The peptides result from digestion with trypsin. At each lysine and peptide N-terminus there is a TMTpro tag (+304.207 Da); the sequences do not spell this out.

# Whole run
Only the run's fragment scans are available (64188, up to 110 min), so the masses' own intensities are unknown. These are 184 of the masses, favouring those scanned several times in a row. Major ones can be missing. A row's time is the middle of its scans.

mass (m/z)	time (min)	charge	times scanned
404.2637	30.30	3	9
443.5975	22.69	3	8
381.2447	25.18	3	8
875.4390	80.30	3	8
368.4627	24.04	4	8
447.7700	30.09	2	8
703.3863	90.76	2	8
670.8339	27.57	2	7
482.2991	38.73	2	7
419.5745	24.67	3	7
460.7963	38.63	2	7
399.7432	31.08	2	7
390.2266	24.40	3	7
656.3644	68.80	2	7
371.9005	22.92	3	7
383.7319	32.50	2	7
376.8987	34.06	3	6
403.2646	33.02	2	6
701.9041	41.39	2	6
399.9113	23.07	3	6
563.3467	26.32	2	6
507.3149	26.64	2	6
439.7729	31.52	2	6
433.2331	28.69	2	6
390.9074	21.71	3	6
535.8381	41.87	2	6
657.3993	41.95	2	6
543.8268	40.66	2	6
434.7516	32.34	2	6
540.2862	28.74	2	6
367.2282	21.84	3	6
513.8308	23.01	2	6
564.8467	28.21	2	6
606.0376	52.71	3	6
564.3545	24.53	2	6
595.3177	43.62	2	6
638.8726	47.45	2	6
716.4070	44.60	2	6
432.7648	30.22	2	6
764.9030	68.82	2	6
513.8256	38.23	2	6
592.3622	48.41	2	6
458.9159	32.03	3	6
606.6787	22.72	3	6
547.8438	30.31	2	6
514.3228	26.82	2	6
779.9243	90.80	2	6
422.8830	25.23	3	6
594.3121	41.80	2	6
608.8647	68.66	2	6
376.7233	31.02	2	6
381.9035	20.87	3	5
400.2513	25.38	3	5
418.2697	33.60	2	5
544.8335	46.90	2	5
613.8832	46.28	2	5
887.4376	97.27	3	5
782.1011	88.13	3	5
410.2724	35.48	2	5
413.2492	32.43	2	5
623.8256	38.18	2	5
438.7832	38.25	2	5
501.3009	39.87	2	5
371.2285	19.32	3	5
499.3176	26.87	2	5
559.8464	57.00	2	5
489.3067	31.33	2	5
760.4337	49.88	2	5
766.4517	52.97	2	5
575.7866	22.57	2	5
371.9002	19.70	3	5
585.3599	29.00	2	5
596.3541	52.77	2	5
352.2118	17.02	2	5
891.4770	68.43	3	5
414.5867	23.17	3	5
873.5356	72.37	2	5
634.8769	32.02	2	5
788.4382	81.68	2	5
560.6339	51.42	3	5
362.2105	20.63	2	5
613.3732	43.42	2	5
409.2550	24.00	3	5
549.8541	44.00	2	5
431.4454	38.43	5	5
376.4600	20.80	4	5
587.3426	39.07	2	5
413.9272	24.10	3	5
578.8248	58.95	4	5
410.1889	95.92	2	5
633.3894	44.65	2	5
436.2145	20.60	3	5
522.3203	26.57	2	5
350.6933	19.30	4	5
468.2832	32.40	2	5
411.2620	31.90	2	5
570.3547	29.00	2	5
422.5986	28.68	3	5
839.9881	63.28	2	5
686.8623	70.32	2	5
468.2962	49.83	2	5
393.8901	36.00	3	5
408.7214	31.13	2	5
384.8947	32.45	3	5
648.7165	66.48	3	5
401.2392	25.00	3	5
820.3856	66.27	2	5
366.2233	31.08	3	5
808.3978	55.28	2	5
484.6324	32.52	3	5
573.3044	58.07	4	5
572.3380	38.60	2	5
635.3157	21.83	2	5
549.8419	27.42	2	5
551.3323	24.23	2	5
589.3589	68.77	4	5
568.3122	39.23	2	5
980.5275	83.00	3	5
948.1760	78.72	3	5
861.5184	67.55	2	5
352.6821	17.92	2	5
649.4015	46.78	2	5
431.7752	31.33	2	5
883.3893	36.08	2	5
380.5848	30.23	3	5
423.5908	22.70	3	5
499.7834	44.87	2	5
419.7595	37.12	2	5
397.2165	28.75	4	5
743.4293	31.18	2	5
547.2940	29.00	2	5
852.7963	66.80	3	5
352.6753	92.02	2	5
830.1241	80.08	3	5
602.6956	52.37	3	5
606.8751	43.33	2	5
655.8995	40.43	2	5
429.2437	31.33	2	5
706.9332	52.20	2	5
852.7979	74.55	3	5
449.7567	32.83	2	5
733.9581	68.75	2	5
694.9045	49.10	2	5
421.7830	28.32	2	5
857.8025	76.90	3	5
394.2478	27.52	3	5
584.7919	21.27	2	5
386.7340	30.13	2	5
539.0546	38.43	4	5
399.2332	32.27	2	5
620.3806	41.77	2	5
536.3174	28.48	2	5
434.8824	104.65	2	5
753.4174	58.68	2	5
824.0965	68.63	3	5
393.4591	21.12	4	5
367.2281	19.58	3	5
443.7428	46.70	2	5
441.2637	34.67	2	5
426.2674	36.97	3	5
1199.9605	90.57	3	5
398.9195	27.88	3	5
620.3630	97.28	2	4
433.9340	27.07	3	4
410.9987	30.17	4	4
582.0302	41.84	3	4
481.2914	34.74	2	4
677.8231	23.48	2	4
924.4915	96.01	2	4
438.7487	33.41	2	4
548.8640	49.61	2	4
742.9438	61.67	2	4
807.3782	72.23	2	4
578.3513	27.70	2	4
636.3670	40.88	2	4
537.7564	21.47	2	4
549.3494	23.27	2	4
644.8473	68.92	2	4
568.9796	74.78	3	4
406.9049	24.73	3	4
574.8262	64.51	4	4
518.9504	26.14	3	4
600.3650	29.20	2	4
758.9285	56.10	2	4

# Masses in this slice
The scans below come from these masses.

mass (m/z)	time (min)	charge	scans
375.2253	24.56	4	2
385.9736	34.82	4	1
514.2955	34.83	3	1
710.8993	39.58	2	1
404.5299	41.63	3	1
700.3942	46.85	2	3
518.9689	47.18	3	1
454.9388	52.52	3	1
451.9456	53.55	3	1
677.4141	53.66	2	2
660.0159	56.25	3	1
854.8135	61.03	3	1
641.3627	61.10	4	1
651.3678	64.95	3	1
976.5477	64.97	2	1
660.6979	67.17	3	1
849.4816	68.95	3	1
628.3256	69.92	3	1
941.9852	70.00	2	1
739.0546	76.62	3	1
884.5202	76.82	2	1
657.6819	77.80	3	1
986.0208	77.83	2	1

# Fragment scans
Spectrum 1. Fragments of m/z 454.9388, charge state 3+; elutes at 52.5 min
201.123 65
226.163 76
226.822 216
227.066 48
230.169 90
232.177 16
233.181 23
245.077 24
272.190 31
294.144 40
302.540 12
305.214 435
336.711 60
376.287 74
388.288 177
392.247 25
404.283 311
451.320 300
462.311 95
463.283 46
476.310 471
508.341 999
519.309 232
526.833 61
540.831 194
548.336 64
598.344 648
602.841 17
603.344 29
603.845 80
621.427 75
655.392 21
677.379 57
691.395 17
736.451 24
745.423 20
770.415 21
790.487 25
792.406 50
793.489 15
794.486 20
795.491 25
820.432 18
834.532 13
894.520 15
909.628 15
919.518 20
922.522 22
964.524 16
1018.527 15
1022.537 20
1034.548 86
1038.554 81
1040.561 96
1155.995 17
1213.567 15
Best candidate: SAIDEVIRR
ID confidence: good
Identified fragments: 272.190 y4^2, 305.214 whole tag, 336.711 y5^2, 392.247 b1, 463.283 b2, 655.392 y5-17, 691.395 b4, 770.415 y6-17, 820.432 b5

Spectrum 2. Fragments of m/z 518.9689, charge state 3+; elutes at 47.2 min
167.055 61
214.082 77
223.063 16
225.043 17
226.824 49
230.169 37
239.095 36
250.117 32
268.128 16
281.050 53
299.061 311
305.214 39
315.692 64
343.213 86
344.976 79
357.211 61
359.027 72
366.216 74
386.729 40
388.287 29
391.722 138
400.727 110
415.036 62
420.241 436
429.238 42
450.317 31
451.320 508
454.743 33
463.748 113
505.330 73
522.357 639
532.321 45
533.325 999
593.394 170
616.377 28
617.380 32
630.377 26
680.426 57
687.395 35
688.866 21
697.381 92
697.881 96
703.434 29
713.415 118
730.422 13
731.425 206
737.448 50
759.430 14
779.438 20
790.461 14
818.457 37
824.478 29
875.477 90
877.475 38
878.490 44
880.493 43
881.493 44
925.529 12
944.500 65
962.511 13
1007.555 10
Best candidate: DLPTSGSAAK
ID confidence: firm
Identified fragments: 305.214 whole tag, 420.241 b1, 451.320 y1, 505.330 a2, 522.357 y2, 533.325 b2, 593.394 y3, 630.377 b3, 680.426 y4, 703.434 a4, 713.415 b4-18, 731.425 b4, 737.448 y5, 790.461 a5, 818.457 b5, 824.478 y6, 875.477 b6, 925.529 y7, 944.500 b7-18, 962.511 b7

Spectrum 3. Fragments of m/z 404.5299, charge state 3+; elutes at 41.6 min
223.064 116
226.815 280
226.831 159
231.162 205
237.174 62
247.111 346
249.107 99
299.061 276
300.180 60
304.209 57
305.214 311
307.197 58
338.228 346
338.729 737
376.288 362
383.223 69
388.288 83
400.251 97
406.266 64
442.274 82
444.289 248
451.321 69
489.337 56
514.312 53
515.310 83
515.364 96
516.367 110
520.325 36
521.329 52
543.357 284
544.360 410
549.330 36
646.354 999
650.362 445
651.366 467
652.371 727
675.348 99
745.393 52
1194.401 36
Best candidate: no peptide assigned

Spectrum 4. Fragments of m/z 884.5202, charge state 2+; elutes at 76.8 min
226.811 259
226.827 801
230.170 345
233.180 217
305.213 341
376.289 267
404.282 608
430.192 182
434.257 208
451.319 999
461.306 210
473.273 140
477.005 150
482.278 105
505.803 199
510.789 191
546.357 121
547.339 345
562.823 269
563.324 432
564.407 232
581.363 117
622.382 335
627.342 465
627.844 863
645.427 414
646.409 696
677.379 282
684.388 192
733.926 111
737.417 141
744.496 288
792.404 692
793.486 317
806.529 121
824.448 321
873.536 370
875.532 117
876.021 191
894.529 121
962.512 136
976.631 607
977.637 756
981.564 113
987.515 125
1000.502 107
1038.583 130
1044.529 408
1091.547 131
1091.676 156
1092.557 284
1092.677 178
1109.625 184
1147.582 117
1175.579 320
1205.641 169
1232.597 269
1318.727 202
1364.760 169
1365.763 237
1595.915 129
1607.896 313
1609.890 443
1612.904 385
Best candidate: VGSEN(+0.98)GLELLK
ID confidence: firm
Identified fragments: 305.213 whole tag, 376.289 a1, 404.282 b1, 451.319 y1, 461.306 b2, 564.407 y2, 677.379 b4, 792.404 b5, 806.529 y4, 962.512 b7, 976.631 y6, 1091.547 b8, 1364.760 y10, 1365.763 y10 iso1

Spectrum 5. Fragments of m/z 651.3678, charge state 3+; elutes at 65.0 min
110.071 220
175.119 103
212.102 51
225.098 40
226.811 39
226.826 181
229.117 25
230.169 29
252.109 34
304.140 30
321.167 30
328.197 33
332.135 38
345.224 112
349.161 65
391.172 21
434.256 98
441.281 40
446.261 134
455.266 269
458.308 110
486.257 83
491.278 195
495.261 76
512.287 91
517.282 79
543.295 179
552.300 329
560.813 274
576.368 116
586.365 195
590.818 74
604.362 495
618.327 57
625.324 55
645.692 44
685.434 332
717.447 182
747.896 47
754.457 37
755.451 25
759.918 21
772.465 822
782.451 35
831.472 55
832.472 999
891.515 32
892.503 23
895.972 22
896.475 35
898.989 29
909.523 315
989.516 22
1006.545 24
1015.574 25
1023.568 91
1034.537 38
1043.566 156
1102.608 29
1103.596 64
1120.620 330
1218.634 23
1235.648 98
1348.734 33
Best candidate: EGLIDPNHSVQIGIR
ID confidence: firm
Identified fragments: 110.071 H immonium, 175.119 y1, 212.102 int PN, 225.098 int HS, 229.117 int ID, 252.109 int NH, 328.197 y3-17, 345.224 y3, 349.161 int PNH, 434.256 b1, 441.281 y4-17, 446.261 y8-18^2, 455.266 y8^2, 458.308 y4, 491.278 b2, 512.287 y9^2, 552.300 y10-17^2, 560.813 y10^2, 576.368 a3, 586.365 y5, 590.818 b8^2, 604.362 b3, 618.327 y11^2, 625.324 b9-18^2, 645.692 precursor-17^3, 685.434 y6, 717.447 b4, 747.896 b11^2, 754.457 y7-18, 759.918 y14^2, 772.465 y7, 832.472 b5, 891.515 y8-18, 892.503 y8-17, 909.523 y8, 1006.545 y9-17, 1015.574 a7, 1023.568 y9, 1043.566 b7, 1102.608 y10-18, 1103.596 y10-17, 1120.620 y10, 1235.648 y11, 1348.734 y12

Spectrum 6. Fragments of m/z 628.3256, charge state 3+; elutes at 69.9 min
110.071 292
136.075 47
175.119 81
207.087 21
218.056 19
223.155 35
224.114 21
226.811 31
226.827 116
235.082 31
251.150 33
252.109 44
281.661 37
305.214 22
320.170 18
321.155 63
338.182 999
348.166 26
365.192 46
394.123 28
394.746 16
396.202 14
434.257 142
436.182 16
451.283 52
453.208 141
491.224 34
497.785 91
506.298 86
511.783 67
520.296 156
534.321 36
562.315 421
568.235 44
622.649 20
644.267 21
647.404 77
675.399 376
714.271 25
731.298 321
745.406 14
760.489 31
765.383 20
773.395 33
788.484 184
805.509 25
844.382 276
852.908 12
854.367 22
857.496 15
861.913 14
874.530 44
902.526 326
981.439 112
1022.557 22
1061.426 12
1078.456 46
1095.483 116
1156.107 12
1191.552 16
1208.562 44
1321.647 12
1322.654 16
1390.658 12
Best candidate: EQLLNHLYDDYR
ID confidence: firm
Identified fragments: 110.071 H immonium, 136.075 Y immonium, 175.119 y1, 223.155 int HL-28, 224.114 int NH-28, 251.150 int HL, 252.109 int NH, 305.214 whole tag, 320.170 y2-18, 321.155 y2-17, 338.182 y2, 365.192 int LNH, 394.123 int YDD, 434.257 b1, 436.182 y3-17, 453.208 y3, 491.224 y7^2, 511.783 b6-17^2, 520.296 b6^2, 534.321 a2, 562.315 b2, 568.235 y4, 622.649 precursor-17^3, 647.404 a3, 675.399 b3, 714.271 y5-17, 731.298 y5, 760.489 a4, 773.395 b10^2, 788.484 b4, 844.382 y6, 874.530 a5, 902.526 b5, 981.439 y7, 1022.557 b6-17, 1078.456 y8-17, 1095.483 y8, 1208.562 y9, 1321.647 y10, 1322.654 y10 iso1

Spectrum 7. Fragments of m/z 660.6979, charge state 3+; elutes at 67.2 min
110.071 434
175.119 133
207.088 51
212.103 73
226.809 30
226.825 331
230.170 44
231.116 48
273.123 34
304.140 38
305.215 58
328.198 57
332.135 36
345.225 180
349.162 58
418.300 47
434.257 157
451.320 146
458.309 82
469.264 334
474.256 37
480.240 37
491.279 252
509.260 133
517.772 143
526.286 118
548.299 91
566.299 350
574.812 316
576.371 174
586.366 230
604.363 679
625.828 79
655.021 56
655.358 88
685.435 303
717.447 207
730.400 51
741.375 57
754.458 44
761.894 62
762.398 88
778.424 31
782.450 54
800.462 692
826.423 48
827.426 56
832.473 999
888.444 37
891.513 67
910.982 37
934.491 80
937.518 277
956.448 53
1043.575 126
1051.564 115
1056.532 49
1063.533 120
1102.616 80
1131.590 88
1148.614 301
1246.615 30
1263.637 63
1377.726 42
Compared with scan 5, the neutral mass is about 27.99 Da heavier. Recurring here: that scan's b4, b5, b7, y1, y3, y4, y5 and y6. Shifted by that mass, divided by the ion's charge: that scan's b11^2 to 761.894, y7 to 800.462, y8 to 937.518, y8^2 to 469.264, y9 to 1051.564.
Best candidate: EGLIDPNHS(+27.99)VQIGIR
ID confidence: good
Identified fragments: 110.071 H immonium, 175.119 y1, 212.103 int PN, 305.215 whole tag, 328.198 y3-17, 345.225 y3, 349.162 int PNH, 434.257 b1, 458.309 y4, 469.264 y8^2, 491.279 b2, 517.772 y9-17^2, 526.286 y9^2, 566.299 y10-17^2, 574.812 y10^2, 576.371 a3, 586.366 y5, 604.363 b3, 655.021 precursor-17^3, 655.358 precursor-17^3 iso1, 685.435 y6, 717.447 b4, 761.894 b11^2, 762.398 b11^2 iso1, 782.450 y7-18, 800.462 y7, 832.473 b5, 937.518 y8, 1043.575 b7, 1051.564 y9, 1131.590 y10-17, 1148.614 y10, 1246.615 y11-17, 1263.637 y11

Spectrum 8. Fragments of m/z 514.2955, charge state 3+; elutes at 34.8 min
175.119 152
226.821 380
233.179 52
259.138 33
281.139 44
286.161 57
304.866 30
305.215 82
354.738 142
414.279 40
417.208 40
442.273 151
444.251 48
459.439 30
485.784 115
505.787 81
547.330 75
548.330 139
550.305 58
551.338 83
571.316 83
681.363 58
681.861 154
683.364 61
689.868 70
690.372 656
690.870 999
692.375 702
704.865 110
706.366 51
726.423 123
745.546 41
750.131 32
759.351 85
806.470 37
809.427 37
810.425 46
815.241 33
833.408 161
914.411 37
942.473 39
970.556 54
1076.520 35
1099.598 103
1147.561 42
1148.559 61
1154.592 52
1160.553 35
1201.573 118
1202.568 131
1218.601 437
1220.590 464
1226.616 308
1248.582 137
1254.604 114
Best candidate: HEFDKTR
ID confidence: good
Identified fragments: 175.119 y1, 259.138 y2-17, 286.161 b2^2, 305.215 whole tag, 354.738 y3^2, 414.279 a1, 417.208 b4^2, 442.273 b1, 485.784 y5^2, 550.305 y6^2, 571.316 b2, 806.470 y4-17, 833.408 b4, 970.556 y5, 1099.598 y6

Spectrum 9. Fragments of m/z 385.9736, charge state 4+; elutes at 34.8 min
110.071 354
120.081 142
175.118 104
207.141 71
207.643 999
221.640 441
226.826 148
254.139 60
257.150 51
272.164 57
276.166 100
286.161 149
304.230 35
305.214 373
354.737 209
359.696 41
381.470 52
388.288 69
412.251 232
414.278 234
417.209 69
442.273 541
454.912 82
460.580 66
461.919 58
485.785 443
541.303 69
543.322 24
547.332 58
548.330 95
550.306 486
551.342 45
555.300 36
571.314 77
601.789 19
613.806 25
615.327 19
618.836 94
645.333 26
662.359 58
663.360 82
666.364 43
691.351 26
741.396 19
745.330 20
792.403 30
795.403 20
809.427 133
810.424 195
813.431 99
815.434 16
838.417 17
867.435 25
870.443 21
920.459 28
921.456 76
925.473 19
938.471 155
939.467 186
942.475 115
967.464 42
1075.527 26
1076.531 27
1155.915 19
The same neutral mass as scan 8, in a different charge state and at about the same time. The peaks in common include scan 8's b1, b2, b2^2, b4^2, y1, y3^2, y5^2 and y6^2.
Best candidate: HEFDKTR
ID confidence: firm
Identified fragments: 110.071 H immonium, 120.081 F immonium, 175.118 y1, 221.640 b1^2, 276.166 y2, 286.161 b2^2, 305.214 whole tag, 354.737 y3^2, 359.696 b3^2, 381.470 precursor-18^4, 412.251 y4^2, 414.278 a1, 417.209 b4^2, 442.273 b1, 485.785 y5^2, 541.303 y6-18^2, 543.322 a2, 550.306 y6^2, 571.314 b2

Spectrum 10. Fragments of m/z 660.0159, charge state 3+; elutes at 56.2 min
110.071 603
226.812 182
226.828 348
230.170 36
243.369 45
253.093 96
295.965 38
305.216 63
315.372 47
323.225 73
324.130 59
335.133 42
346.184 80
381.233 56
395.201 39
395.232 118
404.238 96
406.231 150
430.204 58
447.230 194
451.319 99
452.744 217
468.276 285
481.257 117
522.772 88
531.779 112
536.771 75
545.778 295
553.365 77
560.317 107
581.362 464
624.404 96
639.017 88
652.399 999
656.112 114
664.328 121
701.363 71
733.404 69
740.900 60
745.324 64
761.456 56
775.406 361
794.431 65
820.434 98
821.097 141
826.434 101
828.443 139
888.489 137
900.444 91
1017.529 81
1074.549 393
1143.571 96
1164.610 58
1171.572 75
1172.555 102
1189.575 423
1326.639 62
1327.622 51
Best candidate: YLAHN(+0.98)GEINTITGNR
ID confidence: firm
Identified fragments: 110.071 H immonium, 253.093 int HN(+0.98), 305.216 whole tag, 324.130 int AHN(+0.98), 346.184 y3, 395.232 b4^2, 430.204 y4-17, 447.230 y4, 452.744 b5^2, 468.276 b1, 481.257 b6^2, 536.771 b7-18^2, 545.778 b7^2, 553.365 a2, 560.317 y5, 581.362 b2, 624.404 a3, 652.399 b3, 775.406 y7, 888.489 y8, 1017.529 y9, 1074.549 y10, 1171.572 y11-18, 1172.555 y11-17, 1189.575 y11, 1326.639 y12

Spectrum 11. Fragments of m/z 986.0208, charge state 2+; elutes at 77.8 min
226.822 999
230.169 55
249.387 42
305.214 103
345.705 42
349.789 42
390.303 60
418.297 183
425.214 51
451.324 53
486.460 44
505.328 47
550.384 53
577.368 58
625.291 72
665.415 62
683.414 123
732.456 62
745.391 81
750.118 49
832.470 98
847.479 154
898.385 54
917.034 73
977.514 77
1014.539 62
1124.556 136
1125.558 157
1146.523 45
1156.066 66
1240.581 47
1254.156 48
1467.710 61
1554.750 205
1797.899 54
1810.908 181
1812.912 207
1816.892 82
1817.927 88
Best candidate: LSAGVDLLSGEAEYSR
ID confidence: good
Identified fragments: 305.214 whole tag, 390.303 a1, 418.297 b1, 425.214 y3, 505.328 b2, 625.291 y5, 732.456 b5, 847.479 b6, 898.385 y8, 977.514 precursor-17^2, 1124.556 y10, 1125.558 y10 iso1

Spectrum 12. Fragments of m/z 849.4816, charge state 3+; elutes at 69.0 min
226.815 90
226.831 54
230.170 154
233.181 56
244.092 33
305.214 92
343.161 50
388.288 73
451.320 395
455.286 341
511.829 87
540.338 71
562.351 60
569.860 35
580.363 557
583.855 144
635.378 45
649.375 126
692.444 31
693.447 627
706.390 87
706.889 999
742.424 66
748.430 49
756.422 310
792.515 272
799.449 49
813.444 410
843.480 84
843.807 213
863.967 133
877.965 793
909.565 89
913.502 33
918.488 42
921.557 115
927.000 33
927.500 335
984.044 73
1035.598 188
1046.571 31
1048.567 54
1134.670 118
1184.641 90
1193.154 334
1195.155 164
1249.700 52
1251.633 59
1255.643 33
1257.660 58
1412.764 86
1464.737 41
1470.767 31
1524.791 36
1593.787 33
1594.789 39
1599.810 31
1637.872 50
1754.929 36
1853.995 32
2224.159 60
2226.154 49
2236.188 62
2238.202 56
Best candidate: GKDLGSMDVNEVIEK
ID confidence: firm
Identified fragments: 244.092 int NE, 305.214 whole tag, 343.161 int VNE, 451.320 y1, 455.286 b3^2, 511.829 b4^2, 540.338 b5^2, 562.351 y2-18, 580.363 y2, 583.855 b6^2, 649.375 b7^2, 693.447 y3, 706.889 b8^2, 756.422 b9^2, 792.515 y4, 813.444 b10^2, 843.480 precursor-18^3, 843.807 precursor-17^3, 877.965 b11^2, 909.565 b3, 918.488 b12-18^2, 921.557 y5, 927.500 b12^2, 984.044 b13^2, 1035.598 y6, 1048.567 b14^2, 1134.670 y7, 1249.700 y8, 1412.764 b8, 1524.791 y11, 1637.872 y12, 1754.929 b11, 1853.995 b12

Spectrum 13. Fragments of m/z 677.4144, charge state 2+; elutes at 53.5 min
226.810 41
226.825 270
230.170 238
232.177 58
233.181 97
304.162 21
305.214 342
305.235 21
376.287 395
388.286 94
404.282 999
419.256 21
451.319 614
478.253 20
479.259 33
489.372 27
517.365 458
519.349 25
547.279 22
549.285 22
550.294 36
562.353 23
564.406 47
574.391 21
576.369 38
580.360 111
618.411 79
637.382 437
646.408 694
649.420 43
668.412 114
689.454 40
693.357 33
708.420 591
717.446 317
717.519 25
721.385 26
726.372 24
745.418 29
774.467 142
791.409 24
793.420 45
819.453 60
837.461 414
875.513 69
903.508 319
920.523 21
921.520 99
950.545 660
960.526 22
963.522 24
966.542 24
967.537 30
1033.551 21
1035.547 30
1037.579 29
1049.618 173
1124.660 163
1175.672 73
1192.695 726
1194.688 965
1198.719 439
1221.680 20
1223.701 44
Best candidate: VLEAGEK
ID confidence: firm
Identified fragments: 305.214 whole tag, 376.287 a1, 404.282 b1, 451.319 y1, 489.372 a2, 517.365 b2, 562.353 y2-18, 580.360 y2, 618.411 a3, 637.382 y3, 646.408 b3, 668.412 precursor-18^2, 689.454 a4, 708.420 y4, 717.446 b4, 774.467 b5, 819.453 y5-18, 837.461 y5, 875.513 a6, 903.508 b6, 950.545 y6

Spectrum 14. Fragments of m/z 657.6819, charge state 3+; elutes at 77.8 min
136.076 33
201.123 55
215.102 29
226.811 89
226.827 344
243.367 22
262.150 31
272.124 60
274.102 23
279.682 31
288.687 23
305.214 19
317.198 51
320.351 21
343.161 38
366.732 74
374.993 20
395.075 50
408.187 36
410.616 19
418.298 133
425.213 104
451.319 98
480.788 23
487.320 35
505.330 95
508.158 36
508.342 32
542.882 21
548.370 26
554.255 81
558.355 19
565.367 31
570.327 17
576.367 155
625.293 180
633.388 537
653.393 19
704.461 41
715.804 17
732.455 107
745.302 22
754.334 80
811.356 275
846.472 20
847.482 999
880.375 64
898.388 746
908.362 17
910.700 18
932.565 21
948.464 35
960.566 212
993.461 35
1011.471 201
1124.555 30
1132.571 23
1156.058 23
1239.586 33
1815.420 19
Same neutral mass as scan 11, at another charge and at about the same time. The peaks in common include that scan's b1, b2, b5, b6, y3, y5, y8 and y10.
Best candidate: LSAGVDLLSGEAEYSR
ID confidence: firm
Identified fragments: 136.076 Y immonium, 201.123 int LS, 215.102 int VD, 262.150 y2, 272.124 int GVD, 274.102 int SGE, 305.214 whole tag, 343.161 int AGVD, 408.187 y3-17, 418.298 b1, 425.213 y3, 487.320 b2-18, 505.330 b2, 548.370 a3, 554.255 y4, 558.355 b3-18, 576.367 b3, 625.293 y5, 633.388 b4, 704.461 a5, 732.455 b5, 754.334 y6, 811.356 y7, 847.482 b6, 880.375 y8-18, 898.388 y8, 932.565 a7, 960.566 b7, 993.461 y9-18, 1011.471 y9, 1124.555 y10, 1239.586 y11

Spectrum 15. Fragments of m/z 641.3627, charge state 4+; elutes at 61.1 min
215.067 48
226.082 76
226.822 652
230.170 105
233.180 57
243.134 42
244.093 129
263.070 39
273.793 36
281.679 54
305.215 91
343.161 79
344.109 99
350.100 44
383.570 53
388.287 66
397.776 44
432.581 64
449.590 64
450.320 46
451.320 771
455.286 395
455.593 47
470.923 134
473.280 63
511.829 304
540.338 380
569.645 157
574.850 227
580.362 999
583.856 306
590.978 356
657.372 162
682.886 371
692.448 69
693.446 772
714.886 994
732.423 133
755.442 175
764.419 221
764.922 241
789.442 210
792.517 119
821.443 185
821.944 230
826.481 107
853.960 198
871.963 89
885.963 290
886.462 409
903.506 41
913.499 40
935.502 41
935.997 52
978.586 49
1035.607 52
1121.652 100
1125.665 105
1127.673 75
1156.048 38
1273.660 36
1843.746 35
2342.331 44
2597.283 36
Relative to scan 12, the neutral mass is about 16.00 Da heavier. The peaks in common include that scan's b4^2, b5^2, b6^2, y1, y2, y3, y4 and y6. Shifted by that mass, divided by the ion's charge: that scan's b7^2 to 657.372, b8^2 to 714.886, b9^2 to 764.419, b10^2 to 821.443, b11^2 to 885.963.
Best candidate: GKDLGSM(+15.99)DVNEVIEK
ID confidence: firm
Identified fragments: 226.082 int NE-18, 243.134 int IE, 244.093 int NE, 263.070 int M(+15.99)D, 281.679 y2-18^2, 305.215 whole tag, 343.161 int VNE, 350.100 int SM(+15.99)D, 397.776 b2^2, 451.320 y1, 455.286 b3^2, 511.829 b4^2, 540.338 b5^2, 574.850 b6-18^2, 580.362 y2, 583.856 b6^2, 657.372 b7^2, 693.446 y3, 714.886 b8^2, 764.419 b9^2, 764.922 b9^2 iso1, 792.517 y4, 821.443 b10^2, 821.944 b10^2 iso1, 885.963 b11^2, 886.462 b11^2 iso1, 935.502 b12^2, 935.997 b12^2 iso1, 1035.607 y6

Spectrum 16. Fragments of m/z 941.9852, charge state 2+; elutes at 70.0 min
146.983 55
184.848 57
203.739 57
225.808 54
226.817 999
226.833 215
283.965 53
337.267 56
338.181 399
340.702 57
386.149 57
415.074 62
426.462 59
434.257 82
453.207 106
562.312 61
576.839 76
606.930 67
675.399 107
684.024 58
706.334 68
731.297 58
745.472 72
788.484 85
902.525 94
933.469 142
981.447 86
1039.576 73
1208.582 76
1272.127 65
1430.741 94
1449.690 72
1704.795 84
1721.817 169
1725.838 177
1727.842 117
Same neutral mass as scan 6, in a different charge state and at about the same time. The peaks in common include scan 6's b3, b4, b5, y2, y3, y5, y7 and y9.
Best candidate: EQLLNHLYDDYR
ID confidence: firm
Identified fragments: 338.181 y2, 434.257 b1, 453.207 y3, 562.312 b2, 576.839 b7^2, 675.399 b3, 731.297 y5, 788.484 b4, 902.525 b5, 933.469 precursor-17^2, 981.447 y7, 1039.576 b6, 1208.582 y9, 1430.741 b9, 1449.690 y11

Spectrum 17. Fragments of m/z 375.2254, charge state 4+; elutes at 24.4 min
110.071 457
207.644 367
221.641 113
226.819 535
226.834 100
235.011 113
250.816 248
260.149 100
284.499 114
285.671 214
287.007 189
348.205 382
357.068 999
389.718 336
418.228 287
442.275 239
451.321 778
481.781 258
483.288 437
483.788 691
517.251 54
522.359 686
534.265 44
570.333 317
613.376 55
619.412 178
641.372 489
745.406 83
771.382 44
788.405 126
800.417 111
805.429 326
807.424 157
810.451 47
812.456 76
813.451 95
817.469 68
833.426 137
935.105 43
Best candidate: HQAHTPAK
ID confidence: firm
Identified fragments: 110.071 H immonium, 221.641 b1^2, 260.149 b4^3, 285.671 b2^2, 389.718 b4^2, 442.275 b1, 451.321 y1, 522.359 y2, 570.333 b2, 613.376 a3, 619.412 y3, 641.372 b3

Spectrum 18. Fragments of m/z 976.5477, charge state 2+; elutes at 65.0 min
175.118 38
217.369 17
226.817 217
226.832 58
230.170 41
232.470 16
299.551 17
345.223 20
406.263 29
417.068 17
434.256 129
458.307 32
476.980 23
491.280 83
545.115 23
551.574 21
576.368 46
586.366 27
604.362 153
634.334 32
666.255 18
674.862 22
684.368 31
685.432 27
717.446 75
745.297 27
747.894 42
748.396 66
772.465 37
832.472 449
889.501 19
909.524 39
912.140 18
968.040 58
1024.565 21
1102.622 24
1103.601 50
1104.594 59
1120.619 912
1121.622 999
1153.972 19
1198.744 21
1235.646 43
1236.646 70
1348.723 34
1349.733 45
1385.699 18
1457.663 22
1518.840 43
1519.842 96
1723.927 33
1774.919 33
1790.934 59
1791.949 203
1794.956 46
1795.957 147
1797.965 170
Same neutral mass as scan 5, in a different charge state and at about the same time. The peaks in common include scan 5's y4, y5, y6, y7, y8, y10, y11 and y12.
Best candidate: EGLIDPNHSVQIGIR
ID confidence: firm
Identified fragments: 175.118 y1, 345.223 y3, 406.263 a1, 434.256 b1, 458.307 y4, 491.280 b2, 576.368 a3, 586.366 y5, 604.362 b3, 634.334 b9^2, 674.862 y12^2, 685.432 y6, 717.446 b4, 747.894 b11^2, 748.396 b11^2 iso1, 772.465 y7, 832.472 b5, 909.524 y8, 968.040 precursor-17^2, 1103.601 y10-17, 1120.619 y10, 1121.622 y10 iso1, 1235.646 y11, 1348.723 y12, 1349.733 y12 iso1, 1518.840 y14

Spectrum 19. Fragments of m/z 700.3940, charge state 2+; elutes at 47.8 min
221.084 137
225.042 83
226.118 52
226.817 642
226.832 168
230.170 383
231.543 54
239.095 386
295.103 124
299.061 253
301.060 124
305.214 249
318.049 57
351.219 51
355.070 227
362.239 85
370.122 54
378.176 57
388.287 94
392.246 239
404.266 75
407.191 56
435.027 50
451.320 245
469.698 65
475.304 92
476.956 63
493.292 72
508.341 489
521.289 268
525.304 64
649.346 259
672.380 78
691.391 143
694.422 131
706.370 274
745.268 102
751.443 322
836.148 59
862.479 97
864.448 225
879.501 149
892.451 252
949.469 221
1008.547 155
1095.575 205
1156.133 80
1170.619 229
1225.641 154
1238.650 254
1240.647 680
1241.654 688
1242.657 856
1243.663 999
Best candidate: SEQGWGK
ID confidence: firm
Identified fragments: 305.214 whole tag, 392.246 b1, 451.320 y1, 493.292 a2, 508.341 y2, 521.289 b2, 649.346 b3, 691.391 precursor-18^2, 694.422 y3, 706.370 b4, 751.443 y4, 862.479 y5-17, 864.448 a5, 879.501 y5, 892.451 b5, 949.469 b6, 1008.547 y6

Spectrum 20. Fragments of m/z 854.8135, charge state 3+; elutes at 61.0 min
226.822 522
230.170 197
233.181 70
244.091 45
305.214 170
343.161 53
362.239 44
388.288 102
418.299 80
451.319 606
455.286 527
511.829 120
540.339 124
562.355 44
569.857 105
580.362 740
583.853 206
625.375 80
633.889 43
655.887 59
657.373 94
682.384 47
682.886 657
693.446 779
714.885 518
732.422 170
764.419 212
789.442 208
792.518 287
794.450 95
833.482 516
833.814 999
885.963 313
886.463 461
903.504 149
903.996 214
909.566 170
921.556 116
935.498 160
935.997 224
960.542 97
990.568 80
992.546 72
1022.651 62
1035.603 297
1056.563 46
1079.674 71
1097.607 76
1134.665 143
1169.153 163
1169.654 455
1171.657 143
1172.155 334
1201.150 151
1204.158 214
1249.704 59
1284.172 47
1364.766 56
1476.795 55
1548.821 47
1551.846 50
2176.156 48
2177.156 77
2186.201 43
The same neutral mass as scan 15, at another charge and at about the same time. The peaks in common include scan 15's b9^2, b11^2, b12^2, y1, y2, y3, y4 and y6.
Best candidate: GKDLGSM(+15.99)DVNEVIEK
ID confidence: firm
Identified fragments: 244.091 int NE, 305.214 whole tag, 343.161 int VNE, 362.239 b1, 451.319 y1, 455.286 b3^2, 511.829 b4^2, 540.339 b5^2, 562.355 y2-18, 580.362 y2, 583.853 b6^2, 657.373 b7^2, 693.446 y3, 714.885 b8^2, 764.419 b9^2, 792.518 y4, 833.482 precursor-64^3, 833.814 precursor-64^3 iso1, 885.963 b11^2, 886.463 b11^2 iso1, 909.566 b3, 921.556 y5, 935.498 b12^2, 935.997 b12^2 iso1, 1022.651 b4, 1035.603 y6, 1056.563 b14^2, 1079.674 b5, 1134.665 y7, 1249.704 y8, 1364.766 b8-64, 1476.795 y11-64

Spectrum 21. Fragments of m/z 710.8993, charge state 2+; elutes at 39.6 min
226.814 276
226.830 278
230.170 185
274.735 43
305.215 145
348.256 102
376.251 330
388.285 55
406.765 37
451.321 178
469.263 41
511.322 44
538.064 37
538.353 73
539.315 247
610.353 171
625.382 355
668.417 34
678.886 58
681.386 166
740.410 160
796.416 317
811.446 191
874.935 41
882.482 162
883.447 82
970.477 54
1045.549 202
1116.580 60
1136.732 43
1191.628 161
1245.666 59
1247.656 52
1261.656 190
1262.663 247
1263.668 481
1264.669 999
Best candidate: AYETNSK
ID confidence: good
Identified fragments: 305.215 whole tag, 348.256 a1, 376.251 b1, 451.321 y1, 511.322 a2, 538.353 y2, 539.315 b2, 882.482 y5, 883.447 b5, 970.477 b6, 1045.549 y6

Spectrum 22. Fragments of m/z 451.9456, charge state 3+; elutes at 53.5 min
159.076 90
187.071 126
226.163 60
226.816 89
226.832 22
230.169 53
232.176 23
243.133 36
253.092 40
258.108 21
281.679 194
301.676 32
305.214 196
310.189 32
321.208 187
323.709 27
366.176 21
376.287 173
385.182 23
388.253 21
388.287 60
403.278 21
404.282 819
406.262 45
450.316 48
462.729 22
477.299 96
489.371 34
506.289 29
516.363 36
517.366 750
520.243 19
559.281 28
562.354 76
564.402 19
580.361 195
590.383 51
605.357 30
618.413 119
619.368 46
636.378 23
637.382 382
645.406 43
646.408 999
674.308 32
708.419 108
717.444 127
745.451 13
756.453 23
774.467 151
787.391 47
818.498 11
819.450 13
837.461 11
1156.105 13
Same neutral mass as scan 13, in a different charge state and at about the same time. Shared peaks include that scan's b2, b3, b4, b5, y2, y3, y4 and y5.
Best candidate: VLEAGEK
ID confidence: firm
Identified fragments: 159.076 int GE-28, 187.071 int GE, 226.163 y1^2, 243.133 int LE, 258.108 int EAG, 281.679 y2-18^2, 305.214 whole tag, 310.189 y3-18^2, 376.287 a1, 404.282 b1, 489.371 a2, 517.366 b2, 562.354 y2-18, 580.361 y2, 618.413 a3, 619.368 y3-18, 637.382 y3, 646.408 b3, 708.419 y4, 717.444 b4, 756.453 b5-18, 774.467 b5, 819.450 y5-18, 837.461 y5

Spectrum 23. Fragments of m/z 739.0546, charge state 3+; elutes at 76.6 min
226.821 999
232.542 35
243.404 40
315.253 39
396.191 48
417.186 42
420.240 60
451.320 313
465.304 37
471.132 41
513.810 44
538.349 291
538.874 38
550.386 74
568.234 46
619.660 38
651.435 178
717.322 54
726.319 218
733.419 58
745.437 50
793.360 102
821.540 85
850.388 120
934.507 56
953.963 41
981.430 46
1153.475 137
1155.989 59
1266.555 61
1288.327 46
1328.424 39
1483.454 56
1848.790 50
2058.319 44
Best candidate: DSNGDGMGDLQGLISK
ID confidence: firm
Identified fragments: 420.240 b1, 451.320 y1, 538.349 y2, 651.435 y3, 793.360 b5, 821.540 y5, 850.388 b6, 981.430 b7, 1153.475 b9, 1266.555 b10

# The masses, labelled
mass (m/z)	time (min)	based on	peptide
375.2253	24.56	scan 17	HQAHTPAK
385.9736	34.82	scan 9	HEFDKTR
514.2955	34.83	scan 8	HEFDKTR
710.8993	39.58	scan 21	AYETNSK
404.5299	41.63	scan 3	unassigned
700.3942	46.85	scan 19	SEQGWGK
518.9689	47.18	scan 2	DLPTSGSAAK
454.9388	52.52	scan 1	SAIDEVIRR
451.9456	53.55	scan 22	VLEAGEK
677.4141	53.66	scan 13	VLEAGEK
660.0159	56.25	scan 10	YLAHN(+0.98)GEINTITGNR
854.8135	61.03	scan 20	GKDLGSM(+15.99)DVNEVIEK
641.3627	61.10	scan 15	GKDLGSM(+15.99)DVNEVIEK
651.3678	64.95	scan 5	EGLIDPNHSVQIGIR
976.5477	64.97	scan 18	EGLIDPNHSVQIGIR
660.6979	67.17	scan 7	EGLIDPNHS(+27.99)VQIGIR
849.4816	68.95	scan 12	GKDLGSMDVNEVIEK
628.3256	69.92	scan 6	EQLLNHLYDDYR
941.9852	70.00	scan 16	EQLLNHLYDDYR
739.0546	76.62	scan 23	DSNGDGMGDLQGLISK
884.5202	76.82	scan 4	VGSEN(+0.98)GLELLK
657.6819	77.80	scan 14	LSAGVDLLSGEAEYSR
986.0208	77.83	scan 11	LSAGVDLLSGEAEYSR